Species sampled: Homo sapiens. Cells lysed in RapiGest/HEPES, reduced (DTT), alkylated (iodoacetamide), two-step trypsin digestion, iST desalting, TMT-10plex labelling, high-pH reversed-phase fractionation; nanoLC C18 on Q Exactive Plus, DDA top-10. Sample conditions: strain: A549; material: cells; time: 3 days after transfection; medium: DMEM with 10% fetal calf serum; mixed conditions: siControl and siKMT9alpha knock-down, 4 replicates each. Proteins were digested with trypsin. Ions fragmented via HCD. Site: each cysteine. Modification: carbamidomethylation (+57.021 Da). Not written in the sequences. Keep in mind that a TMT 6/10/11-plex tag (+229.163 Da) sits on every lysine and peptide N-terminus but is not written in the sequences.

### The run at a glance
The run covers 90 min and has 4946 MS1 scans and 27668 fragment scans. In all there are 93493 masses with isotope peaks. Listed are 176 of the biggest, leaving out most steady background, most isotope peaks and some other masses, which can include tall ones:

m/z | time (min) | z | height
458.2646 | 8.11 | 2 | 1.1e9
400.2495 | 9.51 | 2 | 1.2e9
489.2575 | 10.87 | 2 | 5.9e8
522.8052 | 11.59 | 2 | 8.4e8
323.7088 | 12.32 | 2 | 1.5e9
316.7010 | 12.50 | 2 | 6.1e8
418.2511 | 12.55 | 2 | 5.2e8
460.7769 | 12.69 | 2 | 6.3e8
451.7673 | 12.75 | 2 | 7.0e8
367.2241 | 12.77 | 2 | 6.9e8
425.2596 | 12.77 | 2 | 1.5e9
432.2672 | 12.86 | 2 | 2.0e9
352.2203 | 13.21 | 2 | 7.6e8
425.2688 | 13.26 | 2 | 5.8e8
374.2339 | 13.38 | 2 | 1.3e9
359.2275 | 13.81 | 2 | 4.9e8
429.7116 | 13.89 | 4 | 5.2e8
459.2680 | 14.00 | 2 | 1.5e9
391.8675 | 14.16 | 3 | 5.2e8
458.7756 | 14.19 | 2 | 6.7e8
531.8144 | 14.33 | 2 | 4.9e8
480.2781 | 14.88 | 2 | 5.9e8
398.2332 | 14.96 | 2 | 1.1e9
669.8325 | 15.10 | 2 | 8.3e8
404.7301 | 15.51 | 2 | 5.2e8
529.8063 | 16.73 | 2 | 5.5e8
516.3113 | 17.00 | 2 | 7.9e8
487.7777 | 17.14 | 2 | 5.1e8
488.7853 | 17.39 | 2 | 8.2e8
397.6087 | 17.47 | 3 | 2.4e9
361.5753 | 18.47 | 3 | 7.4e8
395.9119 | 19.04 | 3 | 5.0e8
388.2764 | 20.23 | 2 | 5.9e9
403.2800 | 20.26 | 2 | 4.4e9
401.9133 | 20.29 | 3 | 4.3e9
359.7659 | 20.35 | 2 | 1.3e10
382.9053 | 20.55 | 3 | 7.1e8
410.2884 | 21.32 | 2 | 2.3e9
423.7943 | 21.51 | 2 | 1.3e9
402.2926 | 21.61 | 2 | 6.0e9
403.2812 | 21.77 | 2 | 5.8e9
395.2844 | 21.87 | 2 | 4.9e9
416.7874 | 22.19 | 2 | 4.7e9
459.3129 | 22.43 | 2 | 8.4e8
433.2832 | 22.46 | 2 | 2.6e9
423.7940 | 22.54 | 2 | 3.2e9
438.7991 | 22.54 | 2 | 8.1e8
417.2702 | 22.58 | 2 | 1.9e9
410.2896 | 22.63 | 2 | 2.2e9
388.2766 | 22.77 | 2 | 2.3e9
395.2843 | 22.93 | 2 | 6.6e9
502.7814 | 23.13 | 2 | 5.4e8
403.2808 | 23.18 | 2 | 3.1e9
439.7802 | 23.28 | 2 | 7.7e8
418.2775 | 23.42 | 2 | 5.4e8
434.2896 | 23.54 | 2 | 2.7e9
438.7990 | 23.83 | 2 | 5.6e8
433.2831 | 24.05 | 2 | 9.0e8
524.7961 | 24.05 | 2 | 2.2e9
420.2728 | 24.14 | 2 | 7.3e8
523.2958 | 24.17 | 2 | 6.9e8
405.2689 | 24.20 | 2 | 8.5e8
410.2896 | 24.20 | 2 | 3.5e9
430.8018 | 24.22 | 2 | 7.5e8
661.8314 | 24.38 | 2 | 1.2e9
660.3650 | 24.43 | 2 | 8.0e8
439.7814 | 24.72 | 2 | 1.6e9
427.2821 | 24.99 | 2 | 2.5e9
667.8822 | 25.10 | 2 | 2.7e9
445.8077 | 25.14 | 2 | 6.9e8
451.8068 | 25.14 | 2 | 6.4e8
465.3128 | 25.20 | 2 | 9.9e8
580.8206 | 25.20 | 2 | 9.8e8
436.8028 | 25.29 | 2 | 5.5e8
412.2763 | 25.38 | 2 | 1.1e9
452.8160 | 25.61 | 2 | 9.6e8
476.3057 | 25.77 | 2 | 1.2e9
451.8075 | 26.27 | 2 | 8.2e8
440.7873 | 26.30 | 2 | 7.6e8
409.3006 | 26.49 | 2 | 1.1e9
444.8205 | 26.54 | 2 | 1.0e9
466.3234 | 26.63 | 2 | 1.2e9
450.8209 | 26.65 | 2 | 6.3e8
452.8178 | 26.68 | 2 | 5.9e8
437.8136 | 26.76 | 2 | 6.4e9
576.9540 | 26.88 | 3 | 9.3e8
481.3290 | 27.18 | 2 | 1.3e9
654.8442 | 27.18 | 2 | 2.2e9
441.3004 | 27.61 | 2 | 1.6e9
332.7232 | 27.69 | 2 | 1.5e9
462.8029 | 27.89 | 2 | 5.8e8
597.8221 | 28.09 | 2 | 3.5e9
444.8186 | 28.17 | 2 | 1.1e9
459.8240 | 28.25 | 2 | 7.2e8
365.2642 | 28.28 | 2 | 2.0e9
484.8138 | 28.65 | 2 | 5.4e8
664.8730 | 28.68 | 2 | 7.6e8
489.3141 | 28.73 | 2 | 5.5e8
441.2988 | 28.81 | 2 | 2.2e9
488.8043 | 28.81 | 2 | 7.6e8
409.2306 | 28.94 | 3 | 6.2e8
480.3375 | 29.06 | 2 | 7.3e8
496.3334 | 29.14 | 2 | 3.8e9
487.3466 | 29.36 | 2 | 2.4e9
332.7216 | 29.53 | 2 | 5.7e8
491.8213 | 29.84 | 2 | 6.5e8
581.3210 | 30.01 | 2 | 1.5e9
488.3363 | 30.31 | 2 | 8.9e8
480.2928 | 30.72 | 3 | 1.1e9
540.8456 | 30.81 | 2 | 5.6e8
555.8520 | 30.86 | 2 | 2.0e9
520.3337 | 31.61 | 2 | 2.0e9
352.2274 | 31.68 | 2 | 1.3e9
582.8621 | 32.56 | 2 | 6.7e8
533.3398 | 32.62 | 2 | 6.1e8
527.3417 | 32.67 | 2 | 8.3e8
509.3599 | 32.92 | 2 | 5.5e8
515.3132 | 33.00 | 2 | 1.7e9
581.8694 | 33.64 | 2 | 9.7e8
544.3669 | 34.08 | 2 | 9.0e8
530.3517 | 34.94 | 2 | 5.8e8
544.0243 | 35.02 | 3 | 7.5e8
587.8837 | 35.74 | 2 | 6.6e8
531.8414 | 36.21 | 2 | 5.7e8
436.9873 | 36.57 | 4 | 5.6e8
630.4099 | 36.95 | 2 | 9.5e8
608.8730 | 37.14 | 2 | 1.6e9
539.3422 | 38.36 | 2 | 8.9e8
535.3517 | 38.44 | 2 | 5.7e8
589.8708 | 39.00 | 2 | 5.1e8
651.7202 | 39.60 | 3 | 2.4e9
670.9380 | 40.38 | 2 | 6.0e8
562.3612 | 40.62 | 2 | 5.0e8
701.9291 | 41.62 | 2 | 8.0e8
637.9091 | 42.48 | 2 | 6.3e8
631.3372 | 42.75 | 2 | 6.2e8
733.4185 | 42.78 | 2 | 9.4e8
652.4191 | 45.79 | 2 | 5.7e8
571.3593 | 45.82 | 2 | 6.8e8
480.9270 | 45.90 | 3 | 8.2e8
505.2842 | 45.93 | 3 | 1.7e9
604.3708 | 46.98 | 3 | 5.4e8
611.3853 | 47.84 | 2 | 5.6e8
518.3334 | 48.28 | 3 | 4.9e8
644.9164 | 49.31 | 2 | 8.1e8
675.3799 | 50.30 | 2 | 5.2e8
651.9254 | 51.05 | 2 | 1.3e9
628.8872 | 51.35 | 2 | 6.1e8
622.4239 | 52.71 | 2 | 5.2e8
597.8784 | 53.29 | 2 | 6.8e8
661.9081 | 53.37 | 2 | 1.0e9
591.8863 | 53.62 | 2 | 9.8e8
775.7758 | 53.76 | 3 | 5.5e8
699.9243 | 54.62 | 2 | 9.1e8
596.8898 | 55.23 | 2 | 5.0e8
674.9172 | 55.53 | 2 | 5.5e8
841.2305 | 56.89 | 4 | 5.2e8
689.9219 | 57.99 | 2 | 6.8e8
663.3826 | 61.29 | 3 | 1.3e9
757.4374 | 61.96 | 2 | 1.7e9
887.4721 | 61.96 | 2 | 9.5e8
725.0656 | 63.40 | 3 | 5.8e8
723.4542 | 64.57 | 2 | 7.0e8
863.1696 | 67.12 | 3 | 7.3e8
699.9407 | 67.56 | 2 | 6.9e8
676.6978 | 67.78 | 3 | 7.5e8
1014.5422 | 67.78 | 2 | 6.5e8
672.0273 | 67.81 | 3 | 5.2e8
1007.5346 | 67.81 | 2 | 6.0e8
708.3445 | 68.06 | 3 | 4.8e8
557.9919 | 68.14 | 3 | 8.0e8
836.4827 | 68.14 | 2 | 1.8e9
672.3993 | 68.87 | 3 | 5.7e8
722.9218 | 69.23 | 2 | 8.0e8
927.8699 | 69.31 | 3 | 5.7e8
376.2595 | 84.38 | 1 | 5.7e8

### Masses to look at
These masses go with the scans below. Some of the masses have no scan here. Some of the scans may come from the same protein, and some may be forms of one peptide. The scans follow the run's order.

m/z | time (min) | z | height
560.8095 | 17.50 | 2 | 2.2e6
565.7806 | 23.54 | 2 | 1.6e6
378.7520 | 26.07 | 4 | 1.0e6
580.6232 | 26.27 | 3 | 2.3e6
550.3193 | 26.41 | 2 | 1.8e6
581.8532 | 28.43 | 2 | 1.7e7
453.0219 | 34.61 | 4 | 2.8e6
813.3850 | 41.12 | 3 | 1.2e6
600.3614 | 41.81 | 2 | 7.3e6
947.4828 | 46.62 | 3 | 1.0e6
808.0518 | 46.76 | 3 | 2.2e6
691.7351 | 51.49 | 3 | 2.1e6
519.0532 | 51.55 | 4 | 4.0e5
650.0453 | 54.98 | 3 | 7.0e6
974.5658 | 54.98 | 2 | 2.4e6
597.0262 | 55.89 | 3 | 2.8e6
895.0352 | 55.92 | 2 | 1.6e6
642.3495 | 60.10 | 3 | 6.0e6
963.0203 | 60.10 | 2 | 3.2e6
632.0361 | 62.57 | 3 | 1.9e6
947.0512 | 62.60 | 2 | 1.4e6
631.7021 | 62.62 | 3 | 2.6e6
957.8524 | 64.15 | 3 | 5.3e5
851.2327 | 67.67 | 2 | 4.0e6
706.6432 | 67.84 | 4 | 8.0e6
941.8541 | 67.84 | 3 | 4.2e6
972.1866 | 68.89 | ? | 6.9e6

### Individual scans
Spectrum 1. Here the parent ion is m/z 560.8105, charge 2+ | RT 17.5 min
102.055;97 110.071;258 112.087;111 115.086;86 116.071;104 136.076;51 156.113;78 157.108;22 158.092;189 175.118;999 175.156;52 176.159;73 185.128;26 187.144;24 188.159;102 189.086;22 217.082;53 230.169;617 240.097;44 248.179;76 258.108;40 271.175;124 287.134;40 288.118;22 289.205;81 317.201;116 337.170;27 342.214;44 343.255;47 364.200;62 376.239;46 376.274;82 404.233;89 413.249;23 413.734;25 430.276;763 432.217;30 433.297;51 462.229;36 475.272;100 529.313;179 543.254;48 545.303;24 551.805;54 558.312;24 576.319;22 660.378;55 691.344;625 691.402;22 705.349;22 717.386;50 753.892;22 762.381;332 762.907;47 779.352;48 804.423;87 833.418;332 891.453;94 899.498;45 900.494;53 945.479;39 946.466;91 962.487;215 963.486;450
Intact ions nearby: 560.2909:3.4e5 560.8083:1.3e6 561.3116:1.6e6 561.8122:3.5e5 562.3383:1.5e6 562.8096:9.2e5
Interpreted peaks: 175.118 -> y1 +R, 430.276 -> y4 +AAI, 545.303 -> y5 +D, 717.386 -> y7 +AT, 804.423 -> y8 +S, 317.201 -> b1 +S, 404.233 -> b2 +S, 475.272 -> b3 +A, 576.319 -> b4 +T, 691.344 -> b5 +D, 762.381 -> b6 +A, 833.418 -> b7 +A, 157.108 -> y1-H2O, 158.092 -> y1-NH3, 271.175 -> y2-NH3, 342.214 -> y3-NH3, 413.249 -> y4-NH3, 558.312 -> b4-H2O, 289.205 -> a1, 376.239 -> a2, 551.805 -> prec-H2O++, 185.128 -> int AI, 189.086 -> int TD-CO, 217.082 -> int TD, 258.108 -> int DAA, 288.118 -> int ATD, 112.087 -> imm R-NH3, 230.169 -> tag ion
Sequences that fit:
* SSATDAAIR [confident]
From: Transducin beta-like protein 3 (TBL3, Q12788)

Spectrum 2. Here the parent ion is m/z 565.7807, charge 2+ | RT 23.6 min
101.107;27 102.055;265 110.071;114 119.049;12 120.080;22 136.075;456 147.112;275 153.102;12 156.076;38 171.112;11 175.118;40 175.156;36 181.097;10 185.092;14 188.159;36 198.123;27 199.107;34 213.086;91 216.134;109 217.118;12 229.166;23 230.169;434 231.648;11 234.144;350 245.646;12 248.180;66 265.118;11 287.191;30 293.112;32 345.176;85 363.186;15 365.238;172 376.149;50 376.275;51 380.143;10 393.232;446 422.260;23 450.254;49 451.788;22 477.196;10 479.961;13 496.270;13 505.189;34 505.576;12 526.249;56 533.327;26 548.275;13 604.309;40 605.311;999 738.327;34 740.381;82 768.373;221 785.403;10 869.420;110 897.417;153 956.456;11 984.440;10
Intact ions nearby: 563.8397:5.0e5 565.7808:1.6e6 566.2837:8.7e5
Interpreted peaks: nothing assigned
Sequences that fit: none found

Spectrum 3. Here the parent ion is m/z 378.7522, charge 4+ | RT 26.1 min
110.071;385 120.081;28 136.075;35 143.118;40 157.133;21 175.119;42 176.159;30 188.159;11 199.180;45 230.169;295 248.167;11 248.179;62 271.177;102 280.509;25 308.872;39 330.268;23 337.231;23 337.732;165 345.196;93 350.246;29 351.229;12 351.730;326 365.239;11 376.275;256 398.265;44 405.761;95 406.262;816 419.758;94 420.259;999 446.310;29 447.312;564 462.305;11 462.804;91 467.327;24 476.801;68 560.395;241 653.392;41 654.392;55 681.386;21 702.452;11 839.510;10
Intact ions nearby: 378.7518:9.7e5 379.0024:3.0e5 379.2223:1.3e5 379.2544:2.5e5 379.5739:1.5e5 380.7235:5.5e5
Interpreted peaks: 376.275 -> y1 +K, 447.312 -> y2 +A, 560.395 -> y3 +L, 345.196 -> b1 +D, 702.452 -> b2 +K, 351.730 -> b2++, 839.510 -> b3 +H, 420.259 -> b3++, 280.509 -> b3+++, 476.801 -> b4++ +I, 110.071 -> imm H, 230.169 -> tag ion
Sequences that fit:
* DKHILAK [confident]
From: SWI/SNF-related matrix-associated actin-dependent regulator of chromatin subfamily A member 2 (SMARCA2, P51531) (or a close relative)

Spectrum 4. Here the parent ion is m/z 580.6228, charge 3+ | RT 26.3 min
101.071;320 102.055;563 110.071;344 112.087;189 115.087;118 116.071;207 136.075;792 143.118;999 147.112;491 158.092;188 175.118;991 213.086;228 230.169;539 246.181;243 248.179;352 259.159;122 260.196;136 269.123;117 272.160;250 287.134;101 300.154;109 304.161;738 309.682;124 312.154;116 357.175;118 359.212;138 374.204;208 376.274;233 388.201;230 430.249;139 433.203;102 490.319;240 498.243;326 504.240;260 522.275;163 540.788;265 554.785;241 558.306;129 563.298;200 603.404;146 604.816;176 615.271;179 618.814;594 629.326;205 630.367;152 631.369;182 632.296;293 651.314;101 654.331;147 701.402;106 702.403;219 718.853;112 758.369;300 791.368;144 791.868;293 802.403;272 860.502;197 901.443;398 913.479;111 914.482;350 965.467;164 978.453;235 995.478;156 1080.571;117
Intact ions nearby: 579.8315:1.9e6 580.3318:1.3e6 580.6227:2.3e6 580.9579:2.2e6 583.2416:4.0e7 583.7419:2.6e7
Interpreted peaks: 175.118 -> y1 +R, 304.161 -> y2 +E, 433.203 -> y3 +E, 504.240 -> y4 +A, 632.296 -> y5 +Q, 802.403 -> y7 +GI, 965.467 -> y8 +Y, 259.159 -> b2++ +MR, 388.201 -> b4++ +EE, 995.478 -> b6 +YG, 498.243 -> b6++, 554.785 -> b7++ +I, 618.814 -> b8++ +Q, 654.331 -> b9++ +A, 718.853 -> b10++ +E, 158.092 -> y1-NH3, 287.134 -> y2-NH3, 615.271 -> y5-NH3, 629.326 -> b3-NH3, 758.369 -> b4-NH3, 978.453 -> b6-NH3, 101.071 -> imm Q, 102.055 -> imm E, 112.087 -> imm R-NH3, 136.075 -> imm Y, 230.169 -> tag ion
Sequences that fit:
* MREEYGIQAEER [confident]
From: Synemin (SYNM, O15061)

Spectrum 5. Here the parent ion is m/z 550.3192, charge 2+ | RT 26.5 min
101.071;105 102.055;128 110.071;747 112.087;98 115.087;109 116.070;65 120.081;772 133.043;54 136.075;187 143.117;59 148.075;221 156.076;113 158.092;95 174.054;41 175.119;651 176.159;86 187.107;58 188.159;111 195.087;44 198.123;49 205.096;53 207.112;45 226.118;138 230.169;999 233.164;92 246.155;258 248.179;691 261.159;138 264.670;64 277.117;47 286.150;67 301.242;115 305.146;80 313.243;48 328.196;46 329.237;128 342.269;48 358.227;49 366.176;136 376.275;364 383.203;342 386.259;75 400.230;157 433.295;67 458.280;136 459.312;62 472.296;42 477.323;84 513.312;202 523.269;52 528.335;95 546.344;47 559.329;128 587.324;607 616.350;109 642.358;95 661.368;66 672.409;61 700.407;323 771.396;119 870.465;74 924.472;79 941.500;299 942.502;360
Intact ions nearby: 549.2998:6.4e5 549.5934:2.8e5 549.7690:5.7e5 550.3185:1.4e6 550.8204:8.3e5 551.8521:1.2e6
Interpreted peaks: 175.119 -> y1 +R, 400.230 -> y3 +PQ, 513.312 -> y4 +L, 642.358 -> y5 +E, 771.396 -> y6 +E, 329.237 -> b1 +V, 458.280 -> b2 +E, 587.324 -> b3 +E, 700.407 -> b4 +L, 158.092 -> y1-NH3, 286.150 -> y2-NH3, 383.203 -> y3-NH3, 301.242 -> a1, 559.329 -> a3, 672.409 -> a4, 101.071 -> imm Q, 102.055 -> imm E, 112.087 -> imm R-NH3, 230.169 -> tag ion
Sequences that fit:
* VEELPQR [tentative]
* VEEIPQR [tentative]
From: WD repeat-containing protein 87 (WDR87, Q6ZQQ6) (or a close relative)

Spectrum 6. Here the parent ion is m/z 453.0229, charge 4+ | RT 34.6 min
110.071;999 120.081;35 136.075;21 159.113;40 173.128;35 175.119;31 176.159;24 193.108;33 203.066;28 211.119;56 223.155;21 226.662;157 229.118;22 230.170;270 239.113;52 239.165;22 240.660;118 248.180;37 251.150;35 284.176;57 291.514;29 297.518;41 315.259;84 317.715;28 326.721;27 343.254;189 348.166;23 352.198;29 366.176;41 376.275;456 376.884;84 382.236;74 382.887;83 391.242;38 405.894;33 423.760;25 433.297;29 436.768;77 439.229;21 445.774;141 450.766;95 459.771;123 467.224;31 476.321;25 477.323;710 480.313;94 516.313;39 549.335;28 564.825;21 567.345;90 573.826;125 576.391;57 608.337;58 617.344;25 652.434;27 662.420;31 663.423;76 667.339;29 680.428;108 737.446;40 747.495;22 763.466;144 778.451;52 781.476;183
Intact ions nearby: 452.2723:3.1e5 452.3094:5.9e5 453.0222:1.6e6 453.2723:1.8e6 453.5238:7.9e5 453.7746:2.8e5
Interpreted peaks: 376.275 -> y1 +K, 477.323 -> y2 +T, 239.165 -> y2++, 576.391 -> y3 +V, 663.423 -> y4 +S, 778.451 -> y5 +D, 343.254 -> b1 +I, 480.313 -> b2 +H, 240.660 -> b2++, 567.345 -> b3 +S, 284.176 -> b3++, 680.428 -> b4 +L, 781.476 -> b5 +T, 391.242 -> b5++, 459.771 -> b6++ +H, 516.313 -> b7++ +L, 573.826 -> b8++ +D, 382.887 -> b8+++, 617.344 -> b9++ +S, 549.335 -> b3-H2O, 662.420 -> b4-H2O, 763.466 -> b5-H2O, 382.236 -> b5-H2O++, 450.766 -> b6-H2O++, 564.825 -> b8-H2O++, 608.337 -> b9-H2O++, 315.259 -> a1, 652.434 -> a4, 203.066 -> int DS, 211.119 -> int TH-CO, 223.155 -> int HL-CO, 229.118 -> int LD, 239.113 -> int TH, 251.150 -> int HL, 352.198 -> int LTH, 366.176 -> int HLD, 439.229 -> int HSLT, 467.224 -> int THLD, 110.071 -> imm H, 230.170 -> tag ion
Sequences that fit:
* IHSLTHLDSVTK [confident]
From: Lys-63-specific deubiquitinase BRCC36 (BRCC3, P46736)

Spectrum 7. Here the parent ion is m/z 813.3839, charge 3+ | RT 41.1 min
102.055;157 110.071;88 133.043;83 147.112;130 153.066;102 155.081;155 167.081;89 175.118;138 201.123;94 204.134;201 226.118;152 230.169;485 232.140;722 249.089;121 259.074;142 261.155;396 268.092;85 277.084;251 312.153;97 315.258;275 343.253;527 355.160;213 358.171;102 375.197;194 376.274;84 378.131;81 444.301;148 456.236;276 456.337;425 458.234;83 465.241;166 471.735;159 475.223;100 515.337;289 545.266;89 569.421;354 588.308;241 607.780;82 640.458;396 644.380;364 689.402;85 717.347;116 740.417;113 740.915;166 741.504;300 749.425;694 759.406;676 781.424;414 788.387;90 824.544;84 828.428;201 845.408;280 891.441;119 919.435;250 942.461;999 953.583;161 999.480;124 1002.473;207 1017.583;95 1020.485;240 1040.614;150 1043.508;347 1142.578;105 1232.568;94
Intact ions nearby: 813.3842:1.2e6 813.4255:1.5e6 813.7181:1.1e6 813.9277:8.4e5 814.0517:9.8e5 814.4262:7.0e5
Interpreted peaks: 175.118 -> y1 +R, 232.140 -> y2 +G, 475.223 -> y4 +QD, 588.308 -> y5 +I, 717.347 -> y6 +E, 788.387 -> y7 +A, 845.408 -> y8 +G, 942.461 -> y9 +P, 471.735 -> y9++, 1043.508 -> y10 +T, 1142.578 -> y11 +V, 343.253 -> b1 +I, 444.301 -> b2 +T, 515.337 -> b3 +A, 644.380 -> b4 +E, 759.406 -> b5 +D, 919.435 -> b6 +C, 1020.485 -> b7 +T, 1002.473 -> b7-H2O, 1232.568 -> b9-CH4SO, 315.258 -> a1, 891.441 -> a6, 155.081 -> int PG, 201.123 -> int VT, 226.118 -> int PGA, 249.089 -> int TM[+15.9949], 259.074 -> int M[+15.9949]E-H2O, 277.084 -> int M[+15.9949]E, 355.160 -> int PGAE, 378.131 -> int TM[+15.9949]E, 102.055 -> imm E, 133.043 -> imm C(cam), 230.169 -> tag ion
Sequences that fit:
* ITAEDCTM[+15.9949]EVTPGAEIQDGR [confident]
From: Pre-mRNA 3'-end-processing factor FIP1 (FIP1L1, Q6UN15)

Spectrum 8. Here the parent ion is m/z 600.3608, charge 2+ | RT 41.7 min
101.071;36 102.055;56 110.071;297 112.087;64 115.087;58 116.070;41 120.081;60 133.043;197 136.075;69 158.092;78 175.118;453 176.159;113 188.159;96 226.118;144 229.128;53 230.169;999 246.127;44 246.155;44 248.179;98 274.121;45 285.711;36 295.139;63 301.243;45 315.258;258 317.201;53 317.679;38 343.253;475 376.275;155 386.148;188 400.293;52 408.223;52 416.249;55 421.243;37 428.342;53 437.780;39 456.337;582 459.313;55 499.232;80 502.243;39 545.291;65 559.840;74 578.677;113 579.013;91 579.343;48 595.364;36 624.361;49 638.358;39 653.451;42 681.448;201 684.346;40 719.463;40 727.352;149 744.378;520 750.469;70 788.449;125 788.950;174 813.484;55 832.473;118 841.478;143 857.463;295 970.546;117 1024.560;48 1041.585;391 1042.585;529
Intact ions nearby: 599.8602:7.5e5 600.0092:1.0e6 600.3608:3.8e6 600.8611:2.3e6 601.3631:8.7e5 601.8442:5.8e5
Interpreted peaks: 175.118 -> y1 +R, 246.155 -> y2 +A, 744.378 -> y6, 857.463 -> y7 +I, 343.253 -> b1 +I, 456.337 -> b2 +I, 681.448 -> b4 +PQ, 841.478 -> b5 +C, 158.092 -> y1-NH3, 229.128 -> y2-NH3, 502.243 -> y4-NH3, 727.352 -> y6-NH3, 315.258 -> a1, 428.342 -> a2, 653.451 -> a4, 813.484 -> a5, 386.148 -> int PQC, 499.232 -> int IPQC, 101.071 -> imm Q, 112.087 -> imm R-NH3, 133.043 -> imm C(cam), 230.169 -> tag ion
Sequences that fit:
* IIPQCIAR [confident]
From: Ribosome production factor 1 (RPF1, Q9H9Y2)

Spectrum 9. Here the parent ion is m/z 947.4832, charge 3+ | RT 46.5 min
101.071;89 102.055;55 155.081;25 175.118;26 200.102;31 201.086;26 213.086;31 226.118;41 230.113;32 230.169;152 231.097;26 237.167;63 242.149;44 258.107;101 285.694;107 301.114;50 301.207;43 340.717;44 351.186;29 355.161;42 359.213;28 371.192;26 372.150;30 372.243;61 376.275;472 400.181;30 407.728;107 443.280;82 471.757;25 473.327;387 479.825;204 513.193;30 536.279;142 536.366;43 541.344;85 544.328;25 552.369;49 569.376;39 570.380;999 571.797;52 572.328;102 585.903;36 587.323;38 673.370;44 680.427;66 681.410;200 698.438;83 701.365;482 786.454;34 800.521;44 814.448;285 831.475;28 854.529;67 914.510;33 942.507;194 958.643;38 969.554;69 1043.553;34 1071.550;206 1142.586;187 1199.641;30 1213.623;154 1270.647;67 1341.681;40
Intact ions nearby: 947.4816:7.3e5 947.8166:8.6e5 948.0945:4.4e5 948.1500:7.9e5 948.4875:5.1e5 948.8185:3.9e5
Interpreted peaks: 376.275 -> y1 +K, 473.327 -> y2 +P, 237.167 -> y2++, 570.380 -> y3 +P, 285.694 -> y3++, 698.438 -> y4 +Q, 854.529 -> y6 +GV, 969.554 -> y7 +N[+0.9840], 1199.641 -> y9 +TE, 301.207 -> b1 +A, 372.243 -> b2 +A, 443.280 -> b3 +A, 572.328 -> b4 +E, 701.365 -> b5 +E, 814.448 -> b6 +L, 942.507 -> b7 +Q, 1071.550 -> b8 +E, 1142.586 -> b9 +A, 1213.623 -> b10 +A, 1270.647 -> b11 +G, 1341.681 -> b12 +A, 552.369 -> y3-H2O, 680.427 -> y4-H2O, 681.410 -> y4-NH3, 544.328 -> a4, 673.370 -> a5, 786.454 -> a6, 914.510 -> a7, 1043.553 -> a8, 200.102 -> int AAG, 201.086 -> int AE, 213.086 -> int TE-H2O, 226.118 -> int QP, 230.113 -> int GAT, 231.097 -> int TE, 242.149 -> int LQ, 258.107 -> int QE, 301.114 -> int GAGD, 371.192 -> int ELQ, 400.181 -> int QEAA, 101.071 -> imm Q, 102.055 -> imm E, 230.169 -> tag ion
Sequences that fit:
* AAAEELQEAAGAGDGATEN[+0.9840]GVQPPK [confident]
From: Ribosome production factor 1 (RPF1, Q9H9Y2)

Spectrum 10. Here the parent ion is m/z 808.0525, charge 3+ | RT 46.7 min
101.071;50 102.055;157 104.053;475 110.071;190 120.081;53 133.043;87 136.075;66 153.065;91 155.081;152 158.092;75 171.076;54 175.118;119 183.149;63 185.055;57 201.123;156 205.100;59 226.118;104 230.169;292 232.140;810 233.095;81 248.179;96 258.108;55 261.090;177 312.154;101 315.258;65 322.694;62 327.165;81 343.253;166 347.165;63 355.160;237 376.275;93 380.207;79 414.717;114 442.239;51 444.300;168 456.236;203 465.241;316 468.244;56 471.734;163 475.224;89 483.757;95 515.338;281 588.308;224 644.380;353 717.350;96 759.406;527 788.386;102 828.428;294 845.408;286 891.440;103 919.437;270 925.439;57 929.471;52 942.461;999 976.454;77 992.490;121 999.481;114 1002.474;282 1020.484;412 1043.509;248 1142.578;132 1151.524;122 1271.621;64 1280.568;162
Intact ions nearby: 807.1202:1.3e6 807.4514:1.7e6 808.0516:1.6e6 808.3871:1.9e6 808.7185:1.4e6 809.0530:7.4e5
Compared with scan 7, the neutral mass is about 15.99 Da lighter. The peaks in common include that scan's y5, y6, y7, y8, y9, y9++, y10 and y11.
Interpreted peaks: 175.118 -> y1 +R, 232.140 -> y2 +G, 347.165 -> y3 +D, 475.224 -> y4 +Q, 588.308 -> y5 +I, 717.350 -> y6 +E, 788.386 -> y7 +A, 845.408 -> y8 +G, 942.461 -> y9 +P, 471.734 -> y9++, 1043.509 -> y10 +T, 1142.578 -> y11 +V, 1271.621 -> y12 +E, 343.253 -> b1 +I, 444.300 -> b2 +T, 515.338 -> b3 +A, 644.380 -> b4 +E, 759.406 -> b5 +D, 919.437 -> b6 +C, 1020.484 -> b7 +T, 1151.524 -> b8 +M, 1280.568 -> b9 +E, 158.092 -> y1-NH3, 925.439 -> y9-NH3, 1002.474 -> b7-H2O, 315.258 -> a1, 891.440 -> a6, 992.490 -> a7, 155.081 -> int PG, 201.123 -> int VT, 205.100 -> int TM-CO, 226.118 -> int PGA, 233.095 -> int TM, 258.108 -> int GAE, 261.090 -> int ME, 327.165 -> int TPGA, 355.160 -> int PGAE, 468.244 -> int PGAEI, 101.071 -> imm Q, 102.055 -> imm E, 104.053 -> imm M, 133.043 -> imm C(cam), 230.169 -> tag ion
Sequences that fit:
* ITAEDCTMEVTPGAEIQDGR [confident]
From: Pre-mRNA 3'-end-processing factor FIP1 (FIP1L1, Q6UN15)

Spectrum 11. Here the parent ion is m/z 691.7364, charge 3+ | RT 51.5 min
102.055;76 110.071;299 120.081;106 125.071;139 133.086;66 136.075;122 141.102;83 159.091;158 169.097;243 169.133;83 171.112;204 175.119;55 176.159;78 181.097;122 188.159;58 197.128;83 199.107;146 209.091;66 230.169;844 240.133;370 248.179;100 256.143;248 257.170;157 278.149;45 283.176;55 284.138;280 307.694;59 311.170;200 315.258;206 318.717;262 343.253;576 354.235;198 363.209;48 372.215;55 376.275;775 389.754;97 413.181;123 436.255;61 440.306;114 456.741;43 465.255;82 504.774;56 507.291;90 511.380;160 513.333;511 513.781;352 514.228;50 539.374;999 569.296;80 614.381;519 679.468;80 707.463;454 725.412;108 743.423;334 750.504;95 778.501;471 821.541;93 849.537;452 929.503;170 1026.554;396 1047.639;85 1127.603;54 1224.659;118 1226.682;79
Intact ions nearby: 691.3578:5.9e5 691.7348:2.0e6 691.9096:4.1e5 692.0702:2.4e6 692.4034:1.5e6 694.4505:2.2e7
Interpreted peaks: 376.275 -> y1 +K, 513.333 -> y2 +H, 257.170 -> y2++, 614.381 -> y3 +T, 307.694 -> y3++, 743.423 -> y4 +E, 372.215 -> y4++, 929.503 -> y5 +W, 465.255 -> y5++, 1026.554 -> y6 +P, 513.781 -> y6++, 1127.603 -> y7 +T, 1224.659 -> y8 +P, 343.253 -> b1 +L, 440.306 -> b2 +P, 539.374 -> b3 +V, 707.463 -> b5 +PA, 778.501 -> b6 +A, 849.537 -> b7 +A, 1047.639 -> b9 +PT, 725.412 -> y4-H2O, 363.209 -> y4-H2O++, 456.741 -> y5-NH3++, 504.774 -> y6-H2O++, 315.258 -> a1, 511.380 -> a3, 679.468 -> a5, 750.504 -> a6, 821.541 -> a7, 141.102 -> int PA-CO, 169.097 -> int PA, 169.133 -> int PV-CO, 171.112 -> int PT-CO, 181.097 -> int PT-H2O, 197.128 -> int PV, 199.107 -> int PT, 240.133 -> int PAA, 256.143 -> int PW-CO, 284.138 -> int PW, 311.170 -> int PAAA, 413.181 -> int PWE, 436.255 -> int PVPAA, 507.291 -> int PVPAAA, 514.228 -> int TPWE, 102.055 -> imm E, 110.071 -> imm H, 159.091 -> imm W, 230.169 -> tag ion
Sequences that fit:
* LPVPAAAPTPWETHK [confident]
From: Transducin beta-like protein 3 (TBL3, Q12788)

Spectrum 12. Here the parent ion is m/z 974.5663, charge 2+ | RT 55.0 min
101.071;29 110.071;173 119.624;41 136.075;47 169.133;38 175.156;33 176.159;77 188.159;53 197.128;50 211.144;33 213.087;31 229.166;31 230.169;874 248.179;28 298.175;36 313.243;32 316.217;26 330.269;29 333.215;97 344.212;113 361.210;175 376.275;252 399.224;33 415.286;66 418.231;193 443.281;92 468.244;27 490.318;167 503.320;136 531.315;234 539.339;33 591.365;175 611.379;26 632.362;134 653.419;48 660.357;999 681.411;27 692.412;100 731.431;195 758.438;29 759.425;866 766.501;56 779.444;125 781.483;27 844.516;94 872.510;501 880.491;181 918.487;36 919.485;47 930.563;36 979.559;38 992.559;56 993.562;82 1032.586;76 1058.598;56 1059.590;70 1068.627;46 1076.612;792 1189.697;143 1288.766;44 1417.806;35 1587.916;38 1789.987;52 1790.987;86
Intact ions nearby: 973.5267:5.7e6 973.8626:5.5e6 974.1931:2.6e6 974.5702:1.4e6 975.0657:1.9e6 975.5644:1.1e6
Interpreted peaks: 376.275 -> y1 +K, 490.318 -> y2 +N, 591.365 -> y3 +T, 692.412 -> y4 +T, 779.444 -> y5 +S, 880.491 -> y6 +T, 979.559 -> y7 +V, 1076.612 -> y8 +P, 1189.697 -> y9 +I, 1288.766 -> y10 +V, 1417.806 -> y11 +E, 1587.916 -> y13 +GL, 361.210 -> b1 +M, 418.231 -> b2 +G, 531.315 -> b3 +L, 660.357 -> b4 +E, 759.425 -> b5 +V, 872.510 -> b6 +I, 1068.627 -> b8 +PV, 1058.598 -> y8-H2O, 1059.590 -> y8-NH3, 333.215 -> a1, 503.320 -> a3, 632.362 -> a4, 731.431 -> a5, 844.516 -> a6, 169.133 -> int PV-CO, 197.128 -> int PV, 211.144 -> int IP, 298.175 -> int PVT, 399.224 -> int GLEV, 230.169 -> tag ion
Sequences that fit:
* MGLEVIPVTSTTNK [confident]
From: Pre-mRNA 3'-end-processing factor FIP1 (FIP1L1, Q6UN15)
Apparently also in the isolation window: NVPILYTASQACLQHPDVAAYK, charge 3, m/z 973.19; its peaks: 443.281 -> b2, 539.339 -> y2, 653.419 -> b4, 681.411 -> y4, 766.501 -> b5, 992.559 -> y7

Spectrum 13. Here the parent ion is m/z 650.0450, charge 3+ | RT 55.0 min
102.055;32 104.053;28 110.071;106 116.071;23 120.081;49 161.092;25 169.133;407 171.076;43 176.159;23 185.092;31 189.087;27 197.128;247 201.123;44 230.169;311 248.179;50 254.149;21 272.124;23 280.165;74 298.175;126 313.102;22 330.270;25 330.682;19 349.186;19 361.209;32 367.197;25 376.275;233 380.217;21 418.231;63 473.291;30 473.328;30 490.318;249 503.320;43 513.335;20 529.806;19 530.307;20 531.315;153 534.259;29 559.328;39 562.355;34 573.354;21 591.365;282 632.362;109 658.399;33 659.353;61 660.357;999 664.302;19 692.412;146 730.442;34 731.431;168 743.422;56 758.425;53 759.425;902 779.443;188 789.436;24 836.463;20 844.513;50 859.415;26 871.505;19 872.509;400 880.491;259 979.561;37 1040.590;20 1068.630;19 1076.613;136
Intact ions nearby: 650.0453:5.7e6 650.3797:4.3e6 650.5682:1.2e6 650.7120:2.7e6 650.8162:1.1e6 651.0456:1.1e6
Same neutral mass as scan 12, in a different charge state and at about the same time. Recurring here: scan 12's y1, y2, y3, y4, y5, y6, y7 and y8.
Interpreted peaks: 376.275 -> y1 +K, 490.318 -> y2 +N, 591.365 -> y3 +T, 692.412 -> y4 +T, 779.443 -> y5 +S, 880.491 -> y6 +T, 979.561 -> y7 +V, 1076.613 -> y8 +P, 361.209 -> b1 +M, 418.231 -> b2 +G, 531.315 -> b3 +L, 660.357 -> b4 +E, 759.425 -> b5 +V, 872.509 -> b6 +I, 1068.630 -> b8 +PV, 473.291 -> y2-NH3, 573.354 -> y3-H2O, 529.806 -> y8-H2O++, 503.320 -> a3, 632.362 -> a4, 731.431 -> a5, 844.513 -> a6, 161.092 -> int TS-CO, 169.133 -> int PV-CO, 171.076 -> int TS-H2O, 189.087 -> int TS, 197.128 -> int PV, 201.123 -> int VT, 280.165 -> int PVT-H2O, 298.175 -> int PVT, 102.055 -> imm E, 104.053 -> imm M, 230.169 -> tag ion, 530.307 -> y8-H2O++ isotope
Sequences that fit:
* MGLEVIPVTSTTNK [confident]
From: Pre-mRNA 3'-end-processing factor FIP1 (FIP1L1, Q6UN15)

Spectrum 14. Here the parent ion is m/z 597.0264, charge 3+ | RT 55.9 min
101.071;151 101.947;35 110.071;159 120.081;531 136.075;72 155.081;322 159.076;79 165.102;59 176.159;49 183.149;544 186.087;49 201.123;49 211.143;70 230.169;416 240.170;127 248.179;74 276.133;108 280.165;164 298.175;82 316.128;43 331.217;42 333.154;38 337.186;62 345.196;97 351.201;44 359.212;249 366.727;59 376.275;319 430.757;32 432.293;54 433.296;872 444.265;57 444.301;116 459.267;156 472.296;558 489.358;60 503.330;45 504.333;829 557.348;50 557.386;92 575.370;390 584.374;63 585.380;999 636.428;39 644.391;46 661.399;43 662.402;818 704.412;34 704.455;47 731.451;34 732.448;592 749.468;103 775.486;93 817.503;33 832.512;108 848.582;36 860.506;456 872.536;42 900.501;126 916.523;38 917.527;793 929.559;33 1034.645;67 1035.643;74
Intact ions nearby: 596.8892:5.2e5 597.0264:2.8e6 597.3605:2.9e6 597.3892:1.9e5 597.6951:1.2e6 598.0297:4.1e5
Interpreted peaks: 376.275 -> y1 +K, 433.296 -> y2 +G, 504.333 -> y3 +A, 575.370 -> y4 +A, 662.402 -> y5 +S, 775.486 -> y6 +I, 872.536 -> y7 +P, 929.559 -> y8 +G, 359.212 -> b1 +E, 472.296 -> b2 +I, 585.380 -> b3 +I, 732.448 -> b4 +F, 860.506 -> b5 +Q, 917.527 -> b6 +G, 644.391 -> y5-H2O, 900.501 -> b6-NH3, 331.217 -> a1, 444.301 -> a2, 557.386 -> a3, 704.455 -> a4, 832.512 -> a5, 155.081 -> int GP, 159.076 -> int SA, 183.149 -> int PI-CO, 186.087 -> int QG, 201.123 -> int IS, 211.143 -> int PI, 276.133 -> int FQ, 280.165 -> int PIS-H2O, 298.175 -> int PIS, 333.154 -> int FQG, 101.071 -> imm Q, 120.081 -> imm F, 230.169 -> tag ion
Sequences that fit:
* EIIFQGPISAAGK [confident]
From: Synemin (SYNM, O15061)

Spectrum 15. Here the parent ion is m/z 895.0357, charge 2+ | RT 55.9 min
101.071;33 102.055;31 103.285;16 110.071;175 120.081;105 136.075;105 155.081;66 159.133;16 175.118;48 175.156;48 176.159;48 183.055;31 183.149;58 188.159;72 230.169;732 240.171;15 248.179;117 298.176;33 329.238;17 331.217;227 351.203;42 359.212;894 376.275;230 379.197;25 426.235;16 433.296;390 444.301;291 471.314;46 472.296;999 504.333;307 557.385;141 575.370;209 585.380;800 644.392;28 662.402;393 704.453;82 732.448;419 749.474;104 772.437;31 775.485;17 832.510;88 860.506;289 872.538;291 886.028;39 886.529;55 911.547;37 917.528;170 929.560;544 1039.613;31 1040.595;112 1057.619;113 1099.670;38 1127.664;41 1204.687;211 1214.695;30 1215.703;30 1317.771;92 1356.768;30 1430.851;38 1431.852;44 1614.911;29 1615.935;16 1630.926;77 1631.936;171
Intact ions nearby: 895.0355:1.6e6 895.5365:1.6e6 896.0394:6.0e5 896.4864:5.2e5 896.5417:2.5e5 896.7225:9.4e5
Same neutral mass as scan 14, at another charge and at about the same time. Recurring here: that scan's y1, y2, y3, y4, y5, y6, y7 and y8.
Interpreted peaks: 376.275 -> y1 +K, 433.296 -> y2 +G, 504.333 -> y3 +A, 575.370 -> y4 +A, 662.402 -> y5 +S, 775.485 -> y6 +I, 872.538 -> y7 +P, 929.560 -> y8 +G, 1057.619 -> y9 +Q, 1204.687 -> y10 +F, 1317.771 -> y11 +I, 1430.851 -> y12 +I, 359.212 -> b1 +E, 472.296 -> b2 +I, 585.380 -> b3 +I, 732.448 -> b4 +F, 860.506 -> b5 +Q, 917.528 -> b6 +G, 1127.664 -> b8 +PI, 1214.695 -> b9 +S, 1356.768 -> b11 +AA, 644.392 -> y5-H2O, 911.547 -> y8-H2O, 1039.613 -> y9-H2O, 1040.595 -> y9-NH3, 331.217 -> a1, 444.301 -> a2, 557.385 -> a3, 704.453 -> a4, 832.510 -> a5, 1099.670 -> a8, 886.028 -> prec-H2O++, 155.081 -> int GP, 298.176 -> int PIS, 101.071 -> imm Q, 102.055 -> imm E, 120.081 -> imm F, 230.169 -> tag ion, 886.529 -> prec-H2O++ isotope, 1215.703 -> b9 isotope, 1431.852 -> y12 isotope
Sequences that fit:
* EIIFQGPISAAGK [confident]
From: Synemin (SYNM, O15061)

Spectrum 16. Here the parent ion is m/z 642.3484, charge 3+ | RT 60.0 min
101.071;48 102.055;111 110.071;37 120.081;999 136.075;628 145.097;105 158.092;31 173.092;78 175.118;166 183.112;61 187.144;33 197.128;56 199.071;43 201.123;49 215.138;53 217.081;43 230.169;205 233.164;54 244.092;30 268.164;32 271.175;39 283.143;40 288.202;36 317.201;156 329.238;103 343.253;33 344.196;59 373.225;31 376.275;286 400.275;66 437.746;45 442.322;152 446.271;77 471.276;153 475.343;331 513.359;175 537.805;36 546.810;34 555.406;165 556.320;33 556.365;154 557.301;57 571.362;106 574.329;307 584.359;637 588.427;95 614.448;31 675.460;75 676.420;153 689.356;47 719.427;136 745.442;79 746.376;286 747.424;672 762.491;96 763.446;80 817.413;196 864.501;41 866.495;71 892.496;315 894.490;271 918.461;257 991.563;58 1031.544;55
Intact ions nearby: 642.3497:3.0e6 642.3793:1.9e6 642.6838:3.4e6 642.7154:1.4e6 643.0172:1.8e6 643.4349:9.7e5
Interpreted peaks: 175.118 -> y1 +R, 288.202 -> y2 +L, 446.271 -> y4 +GT, 574.329 -> y5 +Q, 689.356 -> y6 +D, 746.376 -> y7 +G, 817.413 -> y8 +A, 918.461 -> y9 +T, 1031.544 -> y10 +L, 317.201 -> b1 +S, 471.276 -> b3 +PG, 584.359 -> b4 +L, 747.424 -> b5 +Y, 894.490 -> b6 +F, 158.092 -> y1-NH3, 271.175 -> y2-NH3, 556.320 -> y5-H2O, 557.301 -> y5-NH3, 556.365 -> a4, 719.427 -> a5, 866.495 -> a6, 145.097 -> int TA-CO, 173.092 -> int TA, 187.144 -> int LT-CO, 197.128 -> int LT-H2O, 215.138 -> int LT, 244.092 -> int DQ, 268.164 -> int PGL, 101.071 -> imm Q, 120.081 -> imm F, 136.075 -> imm Y, 230.169 -> tag ion
Sequences that fit:
* SPGLYFLTAGDQGTLR [confident]
From: Transducin beta-like protein 3 (TBL3, Q12788)

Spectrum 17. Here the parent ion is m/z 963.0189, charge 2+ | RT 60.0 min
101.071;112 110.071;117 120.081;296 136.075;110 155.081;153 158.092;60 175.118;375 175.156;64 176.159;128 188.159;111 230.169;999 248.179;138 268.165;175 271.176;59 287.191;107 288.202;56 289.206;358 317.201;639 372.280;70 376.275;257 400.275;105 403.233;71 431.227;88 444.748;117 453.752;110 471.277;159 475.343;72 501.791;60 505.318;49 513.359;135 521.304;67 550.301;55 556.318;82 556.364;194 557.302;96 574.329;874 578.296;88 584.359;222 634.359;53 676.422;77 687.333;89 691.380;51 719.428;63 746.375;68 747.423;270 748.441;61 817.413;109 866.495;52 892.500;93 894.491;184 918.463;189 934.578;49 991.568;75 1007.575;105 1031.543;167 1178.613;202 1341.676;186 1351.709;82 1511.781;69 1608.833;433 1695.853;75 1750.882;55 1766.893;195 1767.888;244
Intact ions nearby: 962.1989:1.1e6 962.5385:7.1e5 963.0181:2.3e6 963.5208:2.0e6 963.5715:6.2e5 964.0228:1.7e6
Same neutral mass as scan 16, in a different charge state and at about the same time. Recurring here: scan 16's b6, y1, y2, y5, y7, y8, y9 and y10.
Interpreted peaks: 175.118 -> y1 +R, 288.202 -> y2 +L, 574.329 -> y5 +QGT, 746.375 -> y7 +GD, 817.413 -> y8 +A, 918.463 -> y9 +T, 1031.543 -> y10 +L, 1178.613 -> y11 +F, 1341.676 -> y12 +Y, 1511.781 -> y14 +GL, 1608.833 -> y15 +P, 317.201 -> b1 +S, 471.277 -> b3 +PG, 584.359 -> b4 +L, 747.423 -> b5 +Y, 894.491 -> b6 +F, 1007.575 -> b7 +L, 1351.709 -> b11, 158.092 -> y1-NH3, 271.176 -> y2-NH3, 556.318 -> y5-H2O, 557.302 -> y5-NH3, 289.206 -> a1, 556.364 -> a4, 719.428 -> a5, 866.495 -> a6, 155.081 -> int PG, 268.165 -> int PGL, 431.227 -> int PGLY, 578.296 -> int PGLYF, 691.380 -> int PGLYFL, 101.071 -> imm Q, 120.081 -> imm F, 136.075 -> imm Y, 230.169 -> tag ion
Sequences that fit:
* SPGLYFLTAGDQGTLR [confident]
From: Transducin beta-like protein 3 (TBL3, Q12788)

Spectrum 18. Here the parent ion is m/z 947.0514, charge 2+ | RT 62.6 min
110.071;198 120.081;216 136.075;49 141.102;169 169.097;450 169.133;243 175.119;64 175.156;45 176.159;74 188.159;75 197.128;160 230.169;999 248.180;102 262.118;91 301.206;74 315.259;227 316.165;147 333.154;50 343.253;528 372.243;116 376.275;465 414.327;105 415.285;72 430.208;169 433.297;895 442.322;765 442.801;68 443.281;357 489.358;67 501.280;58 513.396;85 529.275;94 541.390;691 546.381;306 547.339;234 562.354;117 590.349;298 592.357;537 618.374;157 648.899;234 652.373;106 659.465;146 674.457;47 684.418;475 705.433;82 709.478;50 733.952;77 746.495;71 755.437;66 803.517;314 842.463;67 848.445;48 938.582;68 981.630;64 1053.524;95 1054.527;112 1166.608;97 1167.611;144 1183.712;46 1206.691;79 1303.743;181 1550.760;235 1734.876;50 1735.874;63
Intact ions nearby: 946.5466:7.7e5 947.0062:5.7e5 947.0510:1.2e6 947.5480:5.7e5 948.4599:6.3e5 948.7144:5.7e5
Interpreted peaks: 376.275 -> y1 +K, 489.358 -> y2 +I, 705.433 -> y4 +SE, 1206.691 -> y9, 1303.743 -> y10 +P, 652.373 -> y10++, 301.206 -> b1 +A, 372.243 -> b2 +A, 443.281 -> b3 +A, 590.349 -> b4 +F, 415.285 -> a3, 562.354 -> a4, 120.081 -> imm F, 230.169 -> tag ion
Sequences that fit:
* AAAFPPGFSISEIK [confident]
From: Ribosome production factor 1 (RPF1, Q9H9Y2)

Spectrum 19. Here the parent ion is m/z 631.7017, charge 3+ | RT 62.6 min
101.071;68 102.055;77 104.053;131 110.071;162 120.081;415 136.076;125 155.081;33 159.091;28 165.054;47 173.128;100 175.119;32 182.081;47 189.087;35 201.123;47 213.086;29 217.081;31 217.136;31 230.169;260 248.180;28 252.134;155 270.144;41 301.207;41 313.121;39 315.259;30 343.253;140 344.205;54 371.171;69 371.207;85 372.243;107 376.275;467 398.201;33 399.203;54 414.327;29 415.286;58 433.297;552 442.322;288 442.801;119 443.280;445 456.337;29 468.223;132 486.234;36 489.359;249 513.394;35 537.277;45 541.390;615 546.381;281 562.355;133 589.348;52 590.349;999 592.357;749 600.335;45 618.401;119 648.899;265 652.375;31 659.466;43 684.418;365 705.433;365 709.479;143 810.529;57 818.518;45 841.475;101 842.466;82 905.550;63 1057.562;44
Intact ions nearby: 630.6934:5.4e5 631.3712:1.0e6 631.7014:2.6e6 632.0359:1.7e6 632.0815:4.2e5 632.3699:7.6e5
The same neutral mass as scan 18, at another charge and at about the same time. Recurring here: that scan's b1, b2, b3, b4, y1, y2, y4 and y10++.
Interpreted peaks: 376.275 -> y1 +K, 489.359 -> y2 +I, 618.401 -> y3 +E, 705.433 -> y4 +S, 818.518 -> y5 +I, 905.550 -> y6 +S, 652.375 -> y10++, 301.207 -> b1 +A, 372.243 -> b2 +A, 443.280 -> b3 +A, 590.349 -> b4 +F, 841.475 -> b7 +PPG, 1057.562 -> b9-H2O, 415.286 -> a3, 562.355 -> a4, 252.134 -> int PPG, 399.203 -> int FPPG, 486.234 -> int PPGFS, 102.055 -> imm E, 120.081 -> imm F, 230.169 -> tag ion
Sequences that fit:
* AAAFPPGFSISEIK [confident]
From: Ribosome production factor 1 (RPF1, Q9H9Y2)

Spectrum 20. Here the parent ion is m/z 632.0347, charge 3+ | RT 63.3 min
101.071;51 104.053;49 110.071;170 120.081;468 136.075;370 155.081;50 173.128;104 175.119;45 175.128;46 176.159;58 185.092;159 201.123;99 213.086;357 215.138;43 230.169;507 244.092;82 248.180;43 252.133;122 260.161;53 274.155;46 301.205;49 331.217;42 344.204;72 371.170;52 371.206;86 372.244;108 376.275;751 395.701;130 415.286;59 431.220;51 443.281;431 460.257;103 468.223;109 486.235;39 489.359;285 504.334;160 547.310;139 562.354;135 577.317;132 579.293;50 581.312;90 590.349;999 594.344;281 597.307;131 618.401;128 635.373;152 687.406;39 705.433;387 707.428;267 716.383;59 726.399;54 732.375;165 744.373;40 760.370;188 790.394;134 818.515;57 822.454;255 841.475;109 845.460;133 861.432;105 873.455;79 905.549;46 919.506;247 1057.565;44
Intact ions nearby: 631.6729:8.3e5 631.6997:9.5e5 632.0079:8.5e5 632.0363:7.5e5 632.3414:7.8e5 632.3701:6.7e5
Interpreted peaks: 376.275 -> y1 +K, 489.359 -> y2 +I, 618.401 -> y3 +E, 705.433 -> y4 +S, 818.515 -> y5 +I, 905.549 -> y6 +S, 301.205 -> b1 +A, 372.244 -> b2 +A, 443.281 -> b3 +A, 590.349 -> b4 +F, 687.406 -> b5 +P, 841.475 -> b7 +PG, 1057.565 -> b9-H2O, 415.286 -> a3, 562.354 -> a4, 252.133 -> int PPG, 486.235 -> int PPGFS, 120.081 -> imm F, 230.169 -> tag ion
Sequences that fit:
* AAAFPPGFSISEIK picked at isotope +1 [confident]
From: Ribosome production factor 1 (RPF1, Q9H9Y2)

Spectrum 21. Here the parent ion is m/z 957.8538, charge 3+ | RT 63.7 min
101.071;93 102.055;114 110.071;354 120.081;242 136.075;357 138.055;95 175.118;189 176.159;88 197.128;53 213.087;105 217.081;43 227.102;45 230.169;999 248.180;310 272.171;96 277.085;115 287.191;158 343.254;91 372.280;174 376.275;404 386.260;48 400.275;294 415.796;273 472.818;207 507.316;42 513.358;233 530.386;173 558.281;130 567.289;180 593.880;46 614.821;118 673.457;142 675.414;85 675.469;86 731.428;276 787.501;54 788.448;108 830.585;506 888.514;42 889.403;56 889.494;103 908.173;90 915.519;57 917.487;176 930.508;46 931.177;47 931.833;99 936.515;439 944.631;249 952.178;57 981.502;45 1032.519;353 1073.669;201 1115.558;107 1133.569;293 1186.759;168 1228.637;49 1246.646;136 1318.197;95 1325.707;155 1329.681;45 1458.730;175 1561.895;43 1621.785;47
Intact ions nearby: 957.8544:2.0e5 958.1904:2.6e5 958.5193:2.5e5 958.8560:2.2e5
Interpreted peaks: 376.275 -> y1 +K, 830.585 -> y3 +PK, 415.796 -> y3++, 944.631 -> y4 +N, 472.818 -> y4++, 1073.669 -> y5 +E, 1186.759 -> y6 +L, 593.880 -> y6++, 675.414 -> y7++ +Y, 287.191 -> b1 +G, 400.275 -> b2 +I, 513.358 -> b3 +I, 731.428 -> b4 +W[+31.9898], 788.448 -> b5 +G, 917.487 -> b6 +E, 1032.519 -> b7 +D, 1133.569 -> b8 +T, 1246.646 -> b9 +L, 1561.895 -> y9-CH4SO, 1115.558 -> b8-H2O, 1228.637 -> b9-H2O, 1329.681 -> b10-CH4SO, 1458.730 -> b11-CH4SO, 1621.785 -> b12-CH4SO, 372.280 -> a2, 889.494 -> a6, 936.515 -> prec-CH4SO+++, 952.178 -> prec-NH3+++, 217.081 -> int DT, 277.085 -> int M[+15.9949]E, 102.055 -> imm E, 136.075 -> imm Y, 230.169 -> tag ion
Sequences that fit:
* GIIW[+31.9898]GEDTLM[+15.9949]EYLENPKK [fairly confident]
From: Cytochrome c (CYCS, P99999)

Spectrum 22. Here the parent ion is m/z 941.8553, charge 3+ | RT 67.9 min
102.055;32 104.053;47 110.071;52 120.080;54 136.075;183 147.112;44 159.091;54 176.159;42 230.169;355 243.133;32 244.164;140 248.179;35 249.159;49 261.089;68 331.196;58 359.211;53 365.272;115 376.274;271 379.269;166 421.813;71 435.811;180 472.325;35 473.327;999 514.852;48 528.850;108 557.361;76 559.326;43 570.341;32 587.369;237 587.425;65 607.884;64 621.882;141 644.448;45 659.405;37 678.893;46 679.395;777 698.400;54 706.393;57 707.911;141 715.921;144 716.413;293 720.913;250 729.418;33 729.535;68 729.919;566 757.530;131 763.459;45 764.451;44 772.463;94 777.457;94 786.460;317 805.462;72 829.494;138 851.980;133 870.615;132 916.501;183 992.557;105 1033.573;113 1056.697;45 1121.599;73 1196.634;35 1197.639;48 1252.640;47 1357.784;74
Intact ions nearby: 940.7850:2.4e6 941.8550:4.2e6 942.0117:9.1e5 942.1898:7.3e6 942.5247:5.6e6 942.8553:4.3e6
Interpreted peaks: 376.274 -> y1 +K, 473.327 -> y2 +P, 587.369 -> y3 +N, 716.413 -> y4 +E, 829.494 -> y5 +L, 992.557 -> y6 +Y, 1121.599 -> y7 +E, 1252.640 -> y8 +M, 587.425 -> b1 +K, 644.448 -> b2 +G, 757.530 -> b3 +I, 379.269 -> b3++, 870.615 -> b4 +I, 435.811 -> b4++, 1056.697 -> b5 +W, 528.850 -> b5++, 557.361 -> b6++ +G, 621.882 -> b7++ +E, 1357.784 -> b8 +D, 679.395 -> b8++, 729.919 -> b9++ +T, 786.460 -> b10++ +L, 851.980 -> b11++ +M, 916.501 -> b12++ +E, 570.341 -> y3-NH3, 698.400 -> y4-H2O, 720.913 -> b9-H2O++, 777.457 -> b10-H2O++, 729.535 -> a3, 243.133 -> int LE, 261.089 -> int ME, 102.055 -> imm E, 104.053 -> imm M, 136.075 -> imm Y, 159.091 -> imm W, 230.169 -> tag ion
Sequences that fit:
* KGIIWGEDTLMEYLENPK [confident]
From: Cytochrome c (CYCS, P99999)

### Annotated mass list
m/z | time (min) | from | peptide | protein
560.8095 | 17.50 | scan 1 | SSATDAAIR | TBL3
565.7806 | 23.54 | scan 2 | unassigned | -
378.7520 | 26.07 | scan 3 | DKHILAK | SMARCA2 (or a close relative)
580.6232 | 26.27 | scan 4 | MREEYGIQAEER | SYNM
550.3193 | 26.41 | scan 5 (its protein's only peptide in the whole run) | VEELPQR (I or L uncertain) | WDR87 (or a close relative) (rests on one peptide)
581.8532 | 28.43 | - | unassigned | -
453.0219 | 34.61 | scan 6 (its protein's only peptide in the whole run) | IHSLTHLDSVTK | BRCC3 (rests on one peptide)
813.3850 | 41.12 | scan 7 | ITAEDCTM[+15.9949]EVTPGAEIQDGR | FIP1L1
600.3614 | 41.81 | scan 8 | IIPQCIAR | RPF1
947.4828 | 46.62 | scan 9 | AAAEELQEAAGAGDGATEN[+0.9840]GVQPPK | RPF1
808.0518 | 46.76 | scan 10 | ITAEDCTMEVTPGAEIQDGR | FIP1L1
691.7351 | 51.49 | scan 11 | LPVPAAAPTPWETHK | TBL3
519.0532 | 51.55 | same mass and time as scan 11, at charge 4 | LPVPAAAPTPWETHK | TBL3
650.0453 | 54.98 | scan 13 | MGLEVIPVTSTTNK | FIP1L1
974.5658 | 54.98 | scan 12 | MGLEVIPVTSTTNK | FIP1L1
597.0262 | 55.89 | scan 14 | EIIFQGPISAAGK | SYNM
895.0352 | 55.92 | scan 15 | EIIFQGPISAAGK | SYNM
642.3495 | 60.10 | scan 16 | SPGLYFLTAGDQGTLR | TBL3
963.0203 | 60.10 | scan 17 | SPGLYFLTAGDQGTLR | TBL3
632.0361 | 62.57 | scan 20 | AAAFPPGFSISEIK picked at isotope +1 | RPF1
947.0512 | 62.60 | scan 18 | AAAFPPGFSISEIK | RPF1
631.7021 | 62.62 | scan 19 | AAAFPPGFSISEIK | RPF1
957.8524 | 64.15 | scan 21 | GIIW[+31.9898]GEDTLM[+15.9949]EYLENPKK | CYCS
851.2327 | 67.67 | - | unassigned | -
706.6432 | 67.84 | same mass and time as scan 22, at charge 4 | KGIIWGEDTLMEYLENPK | CYCS
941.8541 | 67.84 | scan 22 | KGIIWGEDTLMEYLENPK | CYCS
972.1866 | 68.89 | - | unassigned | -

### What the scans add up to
- Scans 1, 11, 16 and 17: 3 peptides of Transducin beta-like protein 3 (TBL3, Q12788). These scans cover residues 170-178, 257-272 and 790-804 of its 808 residues.
- Scans 4, 14 and 15: 2 peptides of Synemin (SYNM, O15061). These scans cover residues 258-269 and 1233-1245 of its 1565 residues.
- Scans 7, 10, 12 and 13: 2 peptides of Pre-mRNA 3'-end-processing factor FIP1 (FIP1L1, Q6UN15). These scans cover residues 197-230 of its 594 residues.
- Scans 8, 9, 18, 19 and 20: 3 peptides of Ribosome production factor 1 (RPF1, Q9H9Y2). These scans cover residues 20-58 and 183-190 of its 349 residues.
- Scans 21 and 22: 2 peptides of Cytochrome c (CYCS, P99999). These scans cover residues 56-74 of its 105 residues.